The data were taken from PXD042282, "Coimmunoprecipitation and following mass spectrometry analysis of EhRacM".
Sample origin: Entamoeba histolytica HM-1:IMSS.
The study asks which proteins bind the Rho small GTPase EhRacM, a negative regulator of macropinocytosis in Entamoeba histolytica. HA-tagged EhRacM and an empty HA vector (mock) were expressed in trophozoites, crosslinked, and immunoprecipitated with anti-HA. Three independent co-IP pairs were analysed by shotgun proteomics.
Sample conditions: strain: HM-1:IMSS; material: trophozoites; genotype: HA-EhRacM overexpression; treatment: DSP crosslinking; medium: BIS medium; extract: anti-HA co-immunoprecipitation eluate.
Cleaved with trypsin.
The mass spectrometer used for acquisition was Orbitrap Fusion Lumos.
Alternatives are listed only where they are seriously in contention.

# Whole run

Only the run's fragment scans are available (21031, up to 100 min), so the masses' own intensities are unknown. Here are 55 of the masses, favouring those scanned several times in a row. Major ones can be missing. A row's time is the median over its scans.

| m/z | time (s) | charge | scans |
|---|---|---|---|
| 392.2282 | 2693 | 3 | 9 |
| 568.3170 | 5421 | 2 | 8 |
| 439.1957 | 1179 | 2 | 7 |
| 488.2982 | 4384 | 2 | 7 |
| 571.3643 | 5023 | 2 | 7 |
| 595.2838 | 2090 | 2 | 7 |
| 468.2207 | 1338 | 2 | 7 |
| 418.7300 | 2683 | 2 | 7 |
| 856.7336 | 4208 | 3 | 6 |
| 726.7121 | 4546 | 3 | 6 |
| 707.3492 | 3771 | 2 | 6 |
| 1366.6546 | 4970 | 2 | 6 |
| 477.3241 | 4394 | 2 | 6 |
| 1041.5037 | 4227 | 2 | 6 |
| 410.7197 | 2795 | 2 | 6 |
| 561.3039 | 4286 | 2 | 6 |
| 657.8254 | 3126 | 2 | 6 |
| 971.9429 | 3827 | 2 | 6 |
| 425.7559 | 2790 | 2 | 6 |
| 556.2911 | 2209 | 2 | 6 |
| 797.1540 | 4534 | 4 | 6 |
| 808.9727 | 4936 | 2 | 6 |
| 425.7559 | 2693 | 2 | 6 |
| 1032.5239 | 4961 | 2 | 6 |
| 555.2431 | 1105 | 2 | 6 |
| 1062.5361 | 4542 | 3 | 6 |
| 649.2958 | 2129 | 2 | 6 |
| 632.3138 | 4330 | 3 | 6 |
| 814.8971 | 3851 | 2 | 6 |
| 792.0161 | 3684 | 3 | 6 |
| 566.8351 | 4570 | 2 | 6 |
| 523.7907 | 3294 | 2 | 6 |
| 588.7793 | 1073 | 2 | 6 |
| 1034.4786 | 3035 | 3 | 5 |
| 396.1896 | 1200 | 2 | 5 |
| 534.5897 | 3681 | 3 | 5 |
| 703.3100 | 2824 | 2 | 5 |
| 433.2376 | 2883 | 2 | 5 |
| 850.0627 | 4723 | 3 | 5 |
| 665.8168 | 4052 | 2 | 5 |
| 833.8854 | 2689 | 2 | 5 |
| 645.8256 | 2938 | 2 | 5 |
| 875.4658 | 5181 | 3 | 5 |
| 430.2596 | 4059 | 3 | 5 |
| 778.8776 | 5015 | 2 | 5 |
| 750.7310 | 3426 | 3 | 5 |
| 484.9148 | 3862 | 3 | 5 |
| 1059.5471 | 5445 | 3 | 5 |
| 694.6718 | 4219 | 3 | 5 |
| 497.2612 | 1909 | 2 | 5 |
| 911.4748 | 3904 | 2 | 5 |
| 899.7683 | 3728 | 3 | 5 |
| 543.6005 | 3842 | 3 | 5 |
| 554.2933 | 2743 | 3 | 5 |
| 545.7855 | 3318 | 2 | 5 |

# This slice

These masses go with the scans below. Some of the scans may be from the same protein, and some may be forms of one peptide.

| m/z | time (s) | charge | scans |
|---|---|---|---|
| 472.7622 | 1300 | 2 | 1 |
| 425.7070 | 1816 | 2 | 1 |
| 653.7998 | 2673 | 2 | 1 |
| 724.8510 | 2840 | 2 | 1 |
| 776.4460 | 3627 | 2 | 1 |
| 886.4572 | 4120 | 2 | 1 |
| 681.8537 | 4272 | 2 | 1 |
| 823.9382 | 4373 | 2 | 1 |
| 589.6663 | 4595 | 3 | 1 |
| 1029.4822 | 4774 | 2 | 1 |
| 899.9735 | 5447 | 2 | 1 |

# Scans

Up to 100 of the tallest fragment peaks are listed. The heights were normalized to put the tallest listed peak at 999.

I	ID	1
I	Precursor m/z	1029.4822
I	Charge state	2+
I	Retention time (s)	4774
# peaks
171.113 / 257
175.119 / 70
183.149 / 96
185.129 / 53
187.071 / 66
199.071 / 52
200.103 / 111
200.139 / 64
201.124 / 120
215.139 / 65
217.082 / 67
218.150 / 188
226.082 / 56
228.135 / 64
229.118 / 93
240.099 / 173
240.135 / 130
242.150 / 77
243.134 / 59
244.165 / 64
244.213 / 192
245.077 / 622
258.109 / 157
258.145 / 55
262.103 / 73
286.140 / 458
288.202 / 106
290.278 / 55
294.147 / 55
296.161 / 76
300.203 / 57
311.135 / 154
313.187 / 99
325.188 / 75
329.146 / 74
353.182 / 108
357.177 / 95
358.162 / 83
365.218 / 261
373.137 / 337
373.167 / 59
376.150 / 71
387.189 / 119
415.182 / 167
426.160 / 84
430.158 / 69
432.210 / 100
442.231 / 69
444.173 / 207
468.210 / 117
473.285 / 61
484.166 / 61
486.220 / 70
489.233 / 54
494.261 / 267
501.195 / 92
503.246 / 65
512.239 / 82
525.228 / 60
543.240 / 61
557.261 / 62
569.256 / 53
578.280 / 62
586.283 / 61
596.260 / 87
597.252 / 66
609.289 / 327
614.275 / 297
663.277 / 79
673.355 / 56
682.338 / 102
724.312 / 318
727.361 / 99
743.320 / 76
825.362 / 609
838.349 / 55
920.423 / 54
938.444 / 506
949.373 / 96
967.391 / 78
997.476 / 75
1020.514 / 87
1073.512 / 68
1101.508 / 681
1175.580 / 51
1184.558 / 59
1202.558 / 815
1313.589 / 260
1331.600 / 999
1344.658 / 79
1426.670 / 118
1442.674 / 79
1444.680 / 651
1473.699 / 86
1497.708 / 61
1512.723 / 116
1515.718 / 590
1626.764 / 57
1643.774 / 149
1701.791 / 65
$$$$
Fragment annotation: 171.113 [b(2)+], 185.129 [internal AL], 199.071 [internal TD-H2O], 200.103 [internal QA], 200.139 [y(2)-H2O+], 201.124 [y(2)-NH3+], 215.139 [internal LT], 217.082 [internal TD], 218.150 [y(2)+], 229.118 [internal ID], 240.099 [internal EQ-H2O], 243.134 [internal LE], 245.077 [internal DE], 258.109 [internal EQ], 258.145 [a(3)+], 286.140 [b(3)+], 311.135 [internal EQA-H2O], 313.187 [internal QAL], 329.146 [internal EQA], 358.162 [internal IDE], 365.218 [y(3)+], 373.137 [internal DEQ], 387.189 [a(4)+], 415.182 [b(4)+], 442.231 [internal EQAL], 444.173 [internal DEQA], 486.220 [internal IDEQ], 494.261 [y(4)+], 525.228 [b(5)-H2O+], 543.240 [b(5)+], 586.283 [a(6)+], 597.252 [b(6)-NH3+], 609.289 [y(5)+], 614.275 [b(6)+], 724.312 [y(6)+], 727.361 [b(7)+], 825.362 [y(7)+], 938.444 [y(8)+], 1101.508 [y(9)+], 1202.558 [y(10)+], 1313.589 [y(11)-H2O+], 1331.600 [y(11)+], 1426.670 [y(12)-H2O+], 1444.680 [y(12)+], 1497.708 [y(13)-H2O+], 1515.718 [y(13)+], 1626.764 [y(14)-NH3+], 1643.774 [y(14)+]
Proposed sequence: GIDEQALETYLTDDEFAK (confidence 99%)
From: Villidin, putative (EHI_021270, C4M042)

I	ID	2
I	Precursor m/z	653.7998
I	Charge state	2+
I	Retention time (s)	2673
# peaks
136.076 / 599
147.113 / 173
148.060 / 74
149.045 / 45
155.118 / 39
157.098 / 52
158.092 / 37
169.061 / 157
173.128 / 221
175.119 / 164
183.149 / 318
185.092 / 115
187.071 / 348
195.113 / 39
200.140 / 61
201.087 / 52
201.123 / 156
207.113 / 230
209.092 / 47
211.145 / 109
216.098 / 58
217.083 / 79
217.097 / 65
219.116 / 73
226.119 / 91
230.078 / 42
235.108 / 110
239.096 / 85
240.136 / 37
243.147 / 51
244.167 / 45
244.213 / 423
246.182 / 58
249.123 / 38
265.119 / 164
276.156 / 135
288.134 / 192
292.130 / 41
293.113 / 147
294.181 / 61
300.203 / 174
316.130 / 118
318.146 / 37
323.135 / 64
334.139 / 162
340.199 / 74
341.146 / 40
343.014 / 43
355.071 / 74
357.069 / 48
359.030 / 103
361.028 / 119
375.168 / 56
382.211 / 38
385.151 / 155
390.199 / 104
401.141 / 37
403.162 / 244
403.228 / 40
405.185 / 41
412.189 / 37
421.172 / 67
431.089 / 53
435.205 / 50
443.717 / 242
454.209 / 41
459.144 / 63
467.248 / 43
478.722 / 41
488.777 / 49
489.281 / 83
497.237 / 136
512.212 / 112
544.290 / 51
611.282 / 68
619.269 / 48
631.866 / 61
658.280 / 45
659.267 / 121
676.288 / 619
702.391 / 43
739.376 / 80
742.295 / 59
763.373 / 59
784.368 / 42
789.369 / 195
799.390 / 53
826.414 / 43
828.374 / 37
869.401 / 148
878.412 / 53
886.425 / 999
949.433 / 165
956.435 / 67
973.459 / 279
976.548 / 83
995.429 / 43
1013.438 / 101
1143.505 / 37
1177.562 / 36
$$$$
Fragment annotation: 148.060 [y(1)+], 169.061 [b(2)-H2O+], 187.071 [b(2)+], 276.156 [y(2)+], 292.130 [internal GFS], 316.130 [b(3)-H2O+], 334.139 [b(3)+], 382.211 [internal PIGN], 390.199 [y(3)+], 401.141 [internal GNDN], 403.162 [b(4)-H2O+], 421.172 [b(4)+], 435.205 [y(8)-NH3++], 443.717 [y(8)++], 478.722 [y(9)-NH3++], 497.237 [internal PIGND], 611.282 [internal PIGNDN], 619.269 [y(5)+], 658.280 [y(6)-H2O+], 659.267 [y(6)-NH3+], 676.288 [y(6)+], 784.368 [b(8)-H2O+], 789.369 [y(7)+], 869.401 [y(8)-NH3+], 886.425 [y(8)+], 956.435 [y(9)-NH3+], 973.459 [y(9)+], 1013.438 [b(10)-H2O+]
Proposed sequence: EGFSPIGNDNKE (confidence 99%)
From: PH domain protein (EHI_127260, C4LWZ8)

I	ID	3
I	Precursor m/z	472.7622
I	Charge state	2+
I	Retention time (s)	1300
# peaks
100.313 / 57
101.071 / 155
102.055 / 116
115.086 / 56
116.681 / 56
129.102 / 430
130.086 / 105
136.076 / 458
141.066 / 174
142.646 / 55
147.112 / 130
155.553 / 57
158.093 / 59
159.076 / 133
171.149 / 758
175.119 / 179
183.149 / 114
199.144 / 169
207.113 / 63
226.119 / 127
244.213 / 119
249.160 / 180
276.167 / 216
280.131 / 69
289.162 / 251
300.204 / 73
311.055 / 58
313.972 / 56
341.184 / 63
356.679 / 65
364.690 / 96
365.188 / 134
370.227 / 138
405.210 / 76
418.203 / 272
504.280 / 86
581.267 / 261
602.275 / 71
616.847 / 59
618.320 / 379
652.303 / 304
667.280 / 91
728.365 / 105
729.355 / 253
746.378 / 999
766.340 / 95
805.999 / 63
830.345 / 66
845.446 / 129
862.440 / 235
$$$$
Fragment annotation: 101.071 [immonium Q], 102.055 [immonium E], 158.093 [y(1)-NH3+], 171.149 [a(2)+], 175.119 [y(1)+], 199.144 [b(2)+], 276.167 [y(2)+], 364.690 [y(6)-H2O++], 405.210 [y(3)+], 504.280 [y(4)+], 618.320 [y(5)+], 728.365 [y(6)-H2O+], 729.355 [y(6)-NH3+], 746.378 [y(6)+], 845.446 [y(7)+]
Proposed sequence: VVQNVETR (confidence 99%)
From: Villidin, putative (EHI_021270, C4M042)
Probable co-eluting peptide: GENKKPIAYEGGR (3+, m/z 473.58): 289.162 [y(3)+], 418.203 [y(4)+], 581.267 [y(5)+], 652.303 [y(6)+], 862.440 [y(8)+]

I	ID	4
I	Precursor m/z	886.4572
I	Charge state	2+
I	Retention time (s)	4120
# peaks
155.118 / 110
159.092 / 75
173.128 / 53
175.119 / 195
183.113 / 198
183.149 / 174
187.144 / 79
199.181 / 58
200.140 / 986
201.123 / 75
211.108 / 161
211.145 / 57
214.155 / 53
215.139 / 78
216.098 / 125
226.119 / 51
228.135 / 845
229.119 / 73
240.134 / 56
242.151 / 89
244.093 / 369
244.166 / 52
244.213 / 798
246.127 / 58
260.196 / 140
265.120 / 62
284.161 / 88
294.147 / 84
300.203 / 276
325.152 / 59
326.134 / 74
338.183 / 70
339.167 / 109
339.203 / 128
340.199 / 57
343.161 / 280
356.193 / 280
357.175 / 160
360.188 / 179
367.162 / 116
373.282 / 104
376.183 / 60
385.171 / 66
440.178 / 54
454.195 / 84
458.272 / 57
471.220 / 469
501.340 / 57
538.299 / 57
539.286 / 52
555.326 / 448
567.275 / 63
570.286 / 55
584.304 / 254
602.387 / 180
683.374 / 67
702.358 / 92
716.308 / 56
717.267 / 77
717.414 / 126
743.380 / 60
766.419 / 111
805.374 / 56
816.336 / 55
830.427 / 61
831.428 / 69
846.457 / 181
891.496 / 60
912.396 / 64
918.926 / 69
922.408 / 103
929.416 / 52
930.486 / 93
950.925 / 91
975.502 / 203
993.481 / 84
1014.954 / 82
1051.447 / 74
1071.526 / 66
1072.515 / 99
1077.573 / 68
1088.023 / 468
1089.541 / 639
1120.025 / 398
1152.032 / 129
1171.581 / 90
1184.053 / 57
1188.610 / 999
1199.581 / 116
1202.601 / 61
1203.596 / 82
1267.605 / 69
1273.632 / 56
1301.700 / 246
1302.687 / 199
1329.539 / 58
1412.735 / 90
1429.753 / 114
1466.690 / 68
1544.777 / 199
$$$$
Fragment annotation: 200.140 [a(2)+], 201.123 [internal LD-CO], 211.108 [b(2)-NH3+], 214.155 [internal QI-CO], 216.098 [internal DQ-CO], 228.135 [b(2)+], 229.119 [internal LD], 242.151 [internal QI], 244.093 [internal DQ], 260.196 [y(2)+], 325.152 [b(3)-H2O+], 326.134 [b(3)-NH3+], 343.161 [b(3)+], 357.175 [internal LDQ], 373.282 [y(3)+], 454.195 [b(4)-NH3+], 471.220 [b(4)+], 501.340 [y(4)+], 567.275 [b(5)-NH3+], 584.304 [b(5)+], 602.387 [y(5)+], 683.374 [b(6)+], 717.414 [y(6)+], 846.457 [y(7)+], 975.502 [y(8)+], 1071.526 [y(9)-H2O+], 1072.515 [y(9)-NH3+], 1089.541 [y(9)+], 1171.581 [y(10)-NH3+], 1188.610 [y(10)+], 1301.700 [y(11)+], 1412.735 [y(12)-NH3+], 1429.753 [y(12)+], 1544.777 [y(13)+]
Proposed sequence: NLDQIVNEEDTQLIK (confidence 99%)
From: Villidin, putative (EHI_021270, C4M042)

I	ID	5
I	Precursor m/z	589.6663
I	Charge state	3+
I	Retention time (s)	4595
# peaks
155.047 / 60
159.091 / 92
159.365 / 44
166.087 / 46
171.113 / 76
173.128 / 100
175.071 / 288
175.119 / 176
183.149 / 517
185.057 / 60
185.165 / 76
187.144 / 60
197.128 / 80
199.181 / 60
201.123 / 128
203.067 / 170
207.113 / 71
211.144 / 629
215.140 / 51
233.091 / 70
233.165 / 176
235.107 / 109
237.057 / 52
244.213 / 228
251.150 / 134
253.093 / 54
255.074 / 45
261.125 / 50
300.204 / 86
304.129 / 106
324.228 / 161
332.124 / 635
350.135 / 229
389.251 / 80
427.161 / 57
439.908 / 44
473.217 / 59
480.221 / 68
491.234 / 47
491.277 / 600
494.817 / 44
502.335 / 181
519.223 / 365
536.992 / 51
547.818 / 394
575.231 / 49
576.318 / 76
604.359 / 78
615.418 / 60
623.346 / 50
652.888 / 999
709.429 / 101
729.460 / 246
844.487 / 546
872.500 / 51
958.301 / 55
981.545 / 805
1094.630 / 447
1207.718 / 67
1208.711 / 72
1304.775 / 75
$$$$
Fragment annotation: 175.071 [a(2)+], 175.119 [y(1)+], 183.149 [internal IP-CO], 185.057 [b(2)-H2O+], 187.144 [internal IT-CO], 197.128 [internal IT-H2O], 203.067 [b(2)+], 207.113 [internal SF-CO], 211.144 [internal IP], 215.140 [internal IT], 235.107 [internal SF], 251.150 [internal IH], 253.093 [internal HD], 324.228 [internal IPI], 332.124 [b(3)-H2O+], 350.135 [b(3)+], 389.251 [y(3)+], 480.221 [internal IHDN], 491.277 [y(8)++], 502.335 [y(4)+], 547.818 [y(9)++], 576.318 [internal PIIHD], 604.359 [y(10)++], 615.418 [y(5)+], 652.888 [y(11)++], 709.429 [y(12)++], 729.460 [y(6)+], 844.487 [y(7)+], 981.545 [y(8)+], 1094.630 [y(9)+], 1207.718 [y(10)+], 1208.711 [y(10)+ M+1], 1304.775 [y(11)+]
Proposed sequence: DSFIPIIHDNIIITR (confidence 99%)
From: FAM91 N-terminal domain-containing protein (EHI_101270, B1N485)

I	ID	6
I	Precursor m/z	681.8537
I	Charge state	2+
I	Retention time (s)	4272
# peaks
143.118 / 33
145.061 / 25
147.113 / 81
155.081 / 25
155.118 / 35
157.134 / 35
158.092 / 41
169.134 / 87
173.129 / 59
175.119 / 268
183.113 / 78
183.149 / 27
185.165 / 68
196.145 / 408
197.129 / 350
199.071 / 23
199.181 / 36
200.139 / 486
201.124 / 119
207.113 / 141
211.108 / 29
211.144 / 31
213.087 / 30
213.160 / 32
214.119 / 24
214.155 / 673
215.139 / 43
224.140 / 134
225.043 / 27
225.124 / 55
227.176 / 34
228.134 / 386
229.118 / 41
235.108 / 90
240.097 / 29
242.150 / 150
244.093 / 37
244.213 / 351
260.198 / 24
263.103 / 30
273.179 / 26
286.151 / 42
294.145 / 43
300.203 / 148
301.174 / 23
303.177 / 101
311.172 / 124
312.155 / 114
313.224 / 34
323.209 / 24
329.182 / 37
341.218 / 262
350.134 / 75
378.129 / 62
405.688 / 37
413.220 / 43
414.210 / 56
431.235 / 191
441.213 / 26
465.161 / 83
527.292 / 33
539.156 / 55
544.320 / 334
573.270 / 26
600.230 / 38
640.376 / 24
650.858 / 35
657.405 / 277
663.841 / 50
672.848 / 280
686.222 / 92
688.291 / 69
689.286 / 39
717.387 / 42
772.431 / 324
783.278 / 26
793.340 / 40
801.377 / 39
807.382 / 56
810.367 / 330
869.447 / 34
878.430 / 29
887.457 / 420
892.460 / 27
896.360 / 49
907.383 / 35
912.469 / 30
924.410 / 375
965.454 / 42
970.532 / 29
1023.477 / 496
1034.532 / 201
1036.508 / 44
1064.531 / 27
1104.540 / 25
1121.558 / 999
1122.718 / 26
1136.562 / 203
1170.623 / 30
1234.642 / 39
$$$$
Fragment annotation: 158.092 [y(1)-NH3+], 173.129 [internal IS-CO], 175.119 [y(1)+], 183.113 [internal IS-H2O], 199.181 [internal IL-CO], 201.124 [internal IS], 207.113 [internal SF-CO], 214.155 [a(2)+], 224.140 [b(2)-H2O+], 225.124 [b(2)-NH3+], 227.176 [internal IL], 229.118 [internal DI], 235.108 [internal SF], 242.150 [b(2)+], 263.103 [internal FD], 286.151 [y(2)-NH3+], 303.177 [y(2)+], 311.172 [b(3)-H2O+], 312.155 [b(3)-NH3+], 329.182 [b(3)+], 350.134 [internal SFD], 378.129 [internal FDD], 414.210 [y(3)-NH3+], 431.235 [y(3)+], 465.161 [internal SFDD], 527.292 [y(4)-NH3+], 544.320 [y(4)+], 573.270 [b(5)-H2O+], 640.376 [y(5)-NH3+], 657.405 [y(5)+], 672.848 [parent-H2O++], 688.291 [b(6)-H2O+], 772.431 [y(6)+], 801.377 [b(7)-H2O+], 869.447 [y(7)-H2O+], 887.457 [y(7)+], 1034.532 [y(8)+], 1104.540 [y(9)-NH3+], 1121.558 [y(9)+], 1234.642 [y(10)+]
Proposed sequence: QISFDDILQQR (confidence 99%)
From: Villidin, putative (EHI_021270, C4M042)

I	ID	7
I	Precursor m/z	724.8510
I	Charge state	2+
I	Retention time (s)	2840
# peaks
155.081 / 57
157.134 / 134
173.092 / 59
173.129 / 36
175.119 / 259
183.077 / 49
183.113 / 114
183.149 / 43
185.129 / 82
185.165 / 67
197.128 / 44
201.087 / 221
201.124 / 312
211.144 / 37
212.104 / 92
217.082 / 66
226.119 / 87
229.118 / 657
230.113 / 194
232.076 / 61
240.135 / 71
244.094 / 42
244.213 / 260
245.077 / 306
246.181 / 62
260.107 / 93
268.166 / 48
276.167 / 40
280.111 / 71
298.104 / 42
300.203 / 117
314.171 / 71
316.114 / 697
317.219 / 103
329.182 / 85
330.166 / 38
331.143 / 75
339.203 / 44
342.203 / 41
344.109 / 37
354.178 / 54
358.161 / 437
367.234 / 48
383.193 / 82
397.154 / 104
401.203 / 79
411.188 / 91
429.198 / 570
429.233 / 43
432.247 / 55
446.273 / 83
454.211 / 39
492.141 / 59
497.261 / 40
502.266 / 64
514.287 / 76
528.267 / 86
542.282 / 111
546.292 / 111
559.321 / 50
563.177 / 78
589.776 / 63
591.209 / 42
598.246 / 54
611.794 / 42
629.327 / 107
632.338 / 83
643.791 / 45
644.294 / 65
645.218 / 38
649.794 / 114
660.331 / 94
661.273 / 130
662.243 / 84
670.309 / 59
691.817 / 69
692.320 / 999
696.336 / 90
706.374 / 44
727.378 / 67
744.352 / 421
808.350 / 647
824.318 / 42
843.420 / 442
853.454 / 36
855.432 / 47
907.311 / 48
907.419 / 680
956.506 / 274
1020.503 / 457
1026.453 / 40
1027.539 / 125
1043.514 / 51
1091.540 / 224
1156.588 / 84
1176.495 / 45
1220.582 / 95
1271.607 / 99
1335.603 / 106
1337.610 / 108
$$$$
Fragment annotation: 201.124 [a(2)+], 229.118 [b(2)+], 246.181 [y(2)+], 298.104 [internal DEA-H2O], 314.171 [internal EAL], 316.114 [internal DEA], 317.219 [y(3)+], 330.166 [a(3)+], 358.161 [b(3)+], 401.203 [a(4)+], 411.188 [b(4)-H2O+], 429.198 [b(4)+], 432.247 [y(4)+], 454.211 [y(8)++], 492.141 [internal DM[Oxidation]ND], 514.287 [a(5)+], 542.282 [b(5)+], 546.292 [y(5)+], 629.327 [y(6)-CH4SO+], 744.352 [y(7)-CH4SO+], 808.350 [y(7)+], 843.420 [y(8)-CH4SO+], 907.419 [y(8)+], 956.506 [y(9)-CH4SO+], 1020.503 [y(9)+], 1027.539 [y(10)-CH4SO+], 1091.540 [y(10)+], 1156.588 [y(11)-CH4SO+], 1220.582 [y(11)+], 1271.607 [y(12)-CH4SO+], 1335.603 [y(12)+]
Proposed sequence: IDEALVDM[Oxidation]NDAVK (confidence 99%)
From: TPR repeat protein (EHI_091100, C4M7P7)

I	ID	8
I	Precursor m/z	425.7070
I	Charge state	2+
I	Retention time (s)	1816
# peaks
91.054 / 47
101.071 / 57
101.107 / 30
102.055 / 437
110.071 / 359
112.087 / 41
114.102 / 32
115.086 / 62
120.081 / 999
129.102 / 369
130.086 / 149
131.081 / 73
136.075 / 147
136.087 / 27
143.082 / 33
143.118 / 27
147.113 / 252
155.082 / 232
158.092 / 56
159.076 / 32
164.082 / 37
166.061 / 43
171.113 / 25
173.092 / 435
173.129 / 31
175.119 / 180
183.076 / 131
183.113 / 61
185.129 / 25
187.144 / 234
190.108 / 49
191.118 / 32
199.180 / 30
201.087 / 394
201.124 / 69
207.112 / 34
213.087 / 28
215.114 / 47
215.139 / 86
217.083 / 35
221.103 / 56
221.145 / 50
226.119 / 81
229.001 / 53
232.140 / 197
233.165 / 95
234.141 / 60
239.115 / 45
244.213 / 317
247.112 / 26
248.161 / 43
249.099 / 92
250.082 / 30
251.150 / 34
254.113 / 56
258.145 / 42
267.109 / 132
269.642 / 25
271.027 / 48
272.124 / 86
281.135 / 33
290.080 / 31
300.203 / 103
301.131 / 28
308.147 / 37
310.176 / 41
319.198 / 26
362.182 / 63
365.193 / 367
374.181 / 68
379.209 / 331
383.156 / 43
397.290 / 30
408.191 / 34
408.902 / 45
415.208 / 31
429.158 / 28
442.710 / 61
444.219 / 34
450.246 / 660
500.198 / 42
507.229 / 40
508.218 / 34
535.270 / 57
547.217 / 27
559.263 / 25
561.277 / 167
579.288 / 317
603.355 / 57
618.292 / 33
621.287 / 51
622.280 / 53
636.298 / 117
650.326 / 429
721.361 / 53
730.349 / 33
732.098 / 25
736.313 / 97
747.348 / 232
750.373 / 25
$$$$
Fragment annotation: 102.055 [a(1)+], 112.087 [immonium R-NH3], 115.086 [internal AA-CO], 120.081 [immonium F], 143.082 [internal AA], 158.092 [y(1)-NH3+], 173.092 [a(2)+], 175.119 [y(1)+], 183.076 [b(2)-H2O+], 201.087 [b(2)+], 215.114 [y(2)-NH3+], 232.140 [y(2)+], 254.113 [b(3)-H2O+], 272.124 [b(3)+], 362.182 [y(3)-NH3+], 379.209 [y(3)+], 383.156 [b(4)-H2O+], 450.246 [y(4)+], 561.277 [y(5)-H2O+], 579.288 [y(5)+], 650.326 [y(6)+], 721.361 [y(7)+]
Proposed sequence: EAAEAFGR (confidence 99%)
From: TPR repeat protein (EHI_091100, C4M7P7)

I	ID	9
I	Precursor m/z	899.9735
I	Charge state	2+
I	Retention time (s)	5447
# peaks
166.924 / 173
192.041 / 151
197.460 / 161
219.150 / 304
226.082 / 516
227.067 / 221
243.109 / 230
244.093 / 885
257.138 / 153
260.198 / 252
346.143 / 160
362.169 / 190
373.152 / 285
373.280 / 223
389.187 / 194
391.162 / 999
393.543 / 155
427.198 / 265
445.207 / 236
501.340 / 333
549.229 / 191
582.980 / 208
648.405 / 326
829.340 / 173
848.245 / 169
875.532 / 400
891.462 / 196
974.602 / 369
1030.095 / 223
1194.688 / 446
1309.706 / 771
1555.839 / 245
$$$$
Fragment annotation: 226.082 [b(2)-H2O+], 227.067 [b(2)-NH3+], 244.093 [b(2)+], 260.198 [y(2)+], 362.169 [internal DFV], 373.152 [b(3)-H2O+], 373.280 [y(3)+], 391.162 [b(3)+], 501.340 [y(4)+], 648.405 [y(5)+], 875.532 [y(7)+], 891.462 [parent-NH3++], 974.602 [y(8)+], 1194.688 [y(10)+], 1309.706 [y(11)+], 1555.839 [y(13)+]
Proposed sequence: QDFVDGYVNLFQLLK (confidence 99%)
From: TPR repeat protein (EHI_091100, C4M7P7)

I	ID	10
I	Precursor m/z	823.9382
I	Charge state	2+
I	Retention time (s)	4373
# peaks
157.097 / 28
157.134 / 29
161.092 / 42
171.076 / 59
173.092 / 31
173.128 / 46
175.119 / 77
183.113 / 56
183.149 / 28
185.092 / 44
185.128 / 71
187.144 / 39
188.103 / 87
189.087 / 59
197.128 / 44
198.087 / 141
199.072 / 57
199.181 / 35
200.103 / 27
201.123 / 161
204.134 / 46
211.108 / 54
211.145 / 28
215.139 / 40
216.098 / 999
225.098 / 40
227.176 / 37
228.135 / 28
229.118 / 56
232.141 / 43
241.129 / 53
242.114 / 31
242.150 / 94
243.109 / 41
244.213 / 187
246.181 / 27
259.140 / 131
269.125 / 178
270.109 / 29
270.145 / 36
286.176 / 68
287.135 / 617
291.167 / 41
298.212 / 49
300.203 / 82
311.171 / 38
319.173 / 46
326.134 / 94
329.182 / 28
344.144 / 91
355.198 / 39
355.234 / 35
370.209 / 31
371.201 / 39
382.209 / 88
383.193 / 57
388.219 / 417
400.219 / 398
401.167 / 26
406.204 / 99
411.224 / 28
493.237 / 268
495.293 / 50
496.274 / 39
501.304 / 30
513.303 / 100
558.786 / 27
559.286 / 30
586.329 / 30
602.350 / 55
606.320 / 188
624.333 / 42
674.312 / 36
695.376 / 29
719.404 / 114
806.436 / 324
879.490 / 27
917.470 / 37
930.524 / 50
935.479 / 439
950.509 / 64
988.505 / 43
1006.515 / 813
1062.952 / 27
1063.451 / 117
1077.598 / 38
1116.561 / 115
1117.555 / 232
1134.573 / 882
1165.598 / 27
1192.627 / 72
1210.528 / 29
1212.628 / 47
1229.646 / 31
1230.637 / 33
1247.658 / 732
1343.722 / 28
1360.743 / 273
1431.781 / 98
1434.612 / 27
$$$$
Fragment annotation: 157.134 [internal AL-CO], 173.092 [internal TA], 173.128 [internal SL-CO], 175.119 [y(1)+], 183.113 [internal SL-H2O], 185.128 [internal AL], 188.103 [a(2)+], 198.087 [b(2)-H2O+], 199.072 [b(2)-NH3+], 199.181 [internal LL-CO], 200.103 [internal QA], 201.123 [internal SL], 216.098 [b(2)+], 227.176 [internal LL], 232.141 [y(2)+], 242.150 [internal LQ], 259.140 [a(3)+], 269.125 [b(3)-H2O+], 270.109 [b(3)-NH3+], 286.176 [internal TAL], 287.135 [b(3)+], 298.212 [internal ALL], 319.173 [y(3)+], 355.234 [internal LLQ], 382.209 [b(4)-H2O+], 383.193 [b(4)-NH3+], 400.219 [b(4)+], 406.204 [y(4)+], 493.237 [y(5)+], 495.293 [b(5)-H2O+], 496.274 [b(5)-NH3+], 513.303 [b(5)+], 558.786 [y(11)-H2O++], 559.286 [y(11)-H2O++ M+1], 606.320 [y(6)+], 624.333 [y(12)++], 695.376 [b(7)-NH3+], 719.404 [y(7)+], 806.436 [y(8)+], 917.470 [y(9)-H2O+], 935.479 [y(9)+], 988.505 [y(10)-H2O+], 1006.515 [y(10)+], 1116.561 [y(11)-H2O+], 1117.555 [y(11)-NH3+], 1134.573 [y(11)+], 1229.646 [y(12)-H2O+], 1230.637 [y(12)-NH3+], 1247.658 [y(12)+], 1343.722 [y(13)-NH3+], 1360.743 [y(13)+], 1431.781 [y(14)+]
Proposed sequence: NTALLQAESLLSSSGR (confidence 99%)
From: Villidin, putative (EHI_021270, C4M042)
Probable co-eluting peptide: EVDIDFSQITIPSGK (2+, m/z 824.92): 204.134 [y(2)+], 229.118 [b(2)+], 291.167 [y(3)+], 344.144 [b(3)+], 388.219 [y(4)+], 501.304 [y(5)+], 602.350 [y(6)+], 930.524 [y(9)+], 1077.598 [y(10)+], 1192.627 [y(11)+]

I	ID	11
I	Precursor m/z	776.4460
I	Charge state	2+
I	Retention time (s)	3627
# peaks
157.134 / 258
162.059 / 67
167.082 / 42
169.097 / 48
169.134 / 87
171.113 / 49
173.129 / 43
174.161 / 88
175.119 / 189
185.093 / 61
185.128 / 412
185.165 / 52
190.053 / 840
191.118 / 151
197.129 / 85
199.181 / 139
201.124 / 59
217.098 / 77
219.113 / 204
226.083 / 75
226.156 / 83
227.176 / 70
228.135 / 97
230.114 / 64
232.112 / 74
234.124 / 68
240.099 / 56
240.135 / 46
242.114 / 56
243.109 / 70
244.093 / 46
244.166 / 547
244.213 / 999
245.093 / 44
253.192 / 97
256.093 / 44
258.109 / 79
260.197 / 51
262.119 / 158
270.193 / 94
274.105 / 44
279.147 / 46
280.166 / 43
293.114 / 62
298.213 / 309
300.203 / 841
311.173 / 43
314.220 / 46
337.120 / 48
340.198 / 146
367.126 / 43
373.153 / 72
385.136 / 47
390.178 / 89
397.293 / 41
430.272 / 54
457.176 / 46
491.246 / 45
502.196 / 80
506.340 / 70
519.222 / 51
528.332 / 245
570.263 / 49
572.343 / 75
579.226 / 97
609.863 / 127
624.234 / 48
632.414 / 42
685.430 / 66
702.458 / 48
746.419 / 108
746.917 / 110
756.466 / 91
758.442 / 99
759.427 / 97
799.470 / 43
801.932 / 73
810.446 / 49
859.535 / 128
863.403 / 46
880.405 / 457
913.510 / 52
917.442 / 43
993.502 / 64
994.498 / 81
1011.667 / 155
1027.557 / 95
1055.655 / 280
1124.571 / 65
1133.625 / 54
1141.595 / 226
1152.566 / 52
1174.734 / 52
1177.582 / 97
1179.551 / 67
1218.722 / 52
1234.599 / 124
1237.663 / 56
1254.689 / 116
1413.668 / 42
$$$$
Fragment annotation: 157.134 [a(2)+], 185.128 [b(2)+], 226.156 [y(2)-H2O+], 244.166 [y(2)+], 298.213 [b(3)+], 572.343 [y(5)+], 685.430 [y(6)+], 799.470 [y(7)+], 913.510 [y(8)+], 1027.557 [y(9)+], 1124.571 [y(10)-NH3+], 1141.595 [y(10)+], 1237.663 [y(11)-NH3+], 1254.689 [y(11)+]
Proposed sequence: ALILNNNNINTIPK (confidence 99%)
From: Villidin, putative (EHI_021270, C4M042)

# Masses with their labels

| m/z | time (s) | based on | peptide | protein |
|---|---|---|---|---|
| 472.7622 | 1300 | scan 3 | VVQNVETR | Villidin, putative (C4M042) |
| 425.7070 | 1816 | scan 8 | EAAEAFGR | TPR repeat protein (C4M7P7) |
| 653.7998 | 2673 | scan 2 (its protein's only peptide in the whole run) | EGFSPIGNDNKE | PH domain protein (C4LWZ8) (rests on one peptide) |
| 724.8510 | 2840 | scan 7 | IDEALVDM[Oxidation]NDAVK | TPR repeat protein (C4M7P7) |
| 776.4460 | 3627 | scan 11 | ALILNNNNINTIPK | Villidin, putative (C4M042) |
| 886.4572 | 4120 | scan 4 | NLDQIVNEEDTQLIK | Villidin, putative (C4M042) |
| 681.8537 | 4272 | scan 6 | QISFDDILQQR | Villidin, putative (C4M042) |
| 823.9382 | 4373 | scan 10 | NTALLQAESLLSSSGR | Villidin, putative (C4M042) |
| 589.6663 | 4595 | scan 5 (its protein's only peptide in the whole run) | DSFIPIIHDNIIITR | FAM91 N-terminal domain-containing protein (B1N485) (rests on one peptide) |
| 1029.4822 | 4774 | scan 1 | GIDEQALETYLTDDEFAK | Villidin, putative (C4M042) |
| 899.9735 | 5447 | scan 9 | QDFVDGYVNLFQLLK | TPR repeat protein (C4M7P7) |

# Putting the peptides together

- Scans 1, 3, 4, 6, 10 and 11: 6 peptides of Villidin, putative (EHI_021270, C4M042). These scans cover residues 154-167, 485-500, 710-724, 764-774, 1155-1162 and 1425-1442 of its 1469 residues.
- Scans 7, 8 and 9: 3 peptides of TPR repeat protein (EHI_091100, C4M7P7). These scans cover residues 305-317, 376-383 and 389-403 of its 931 residues.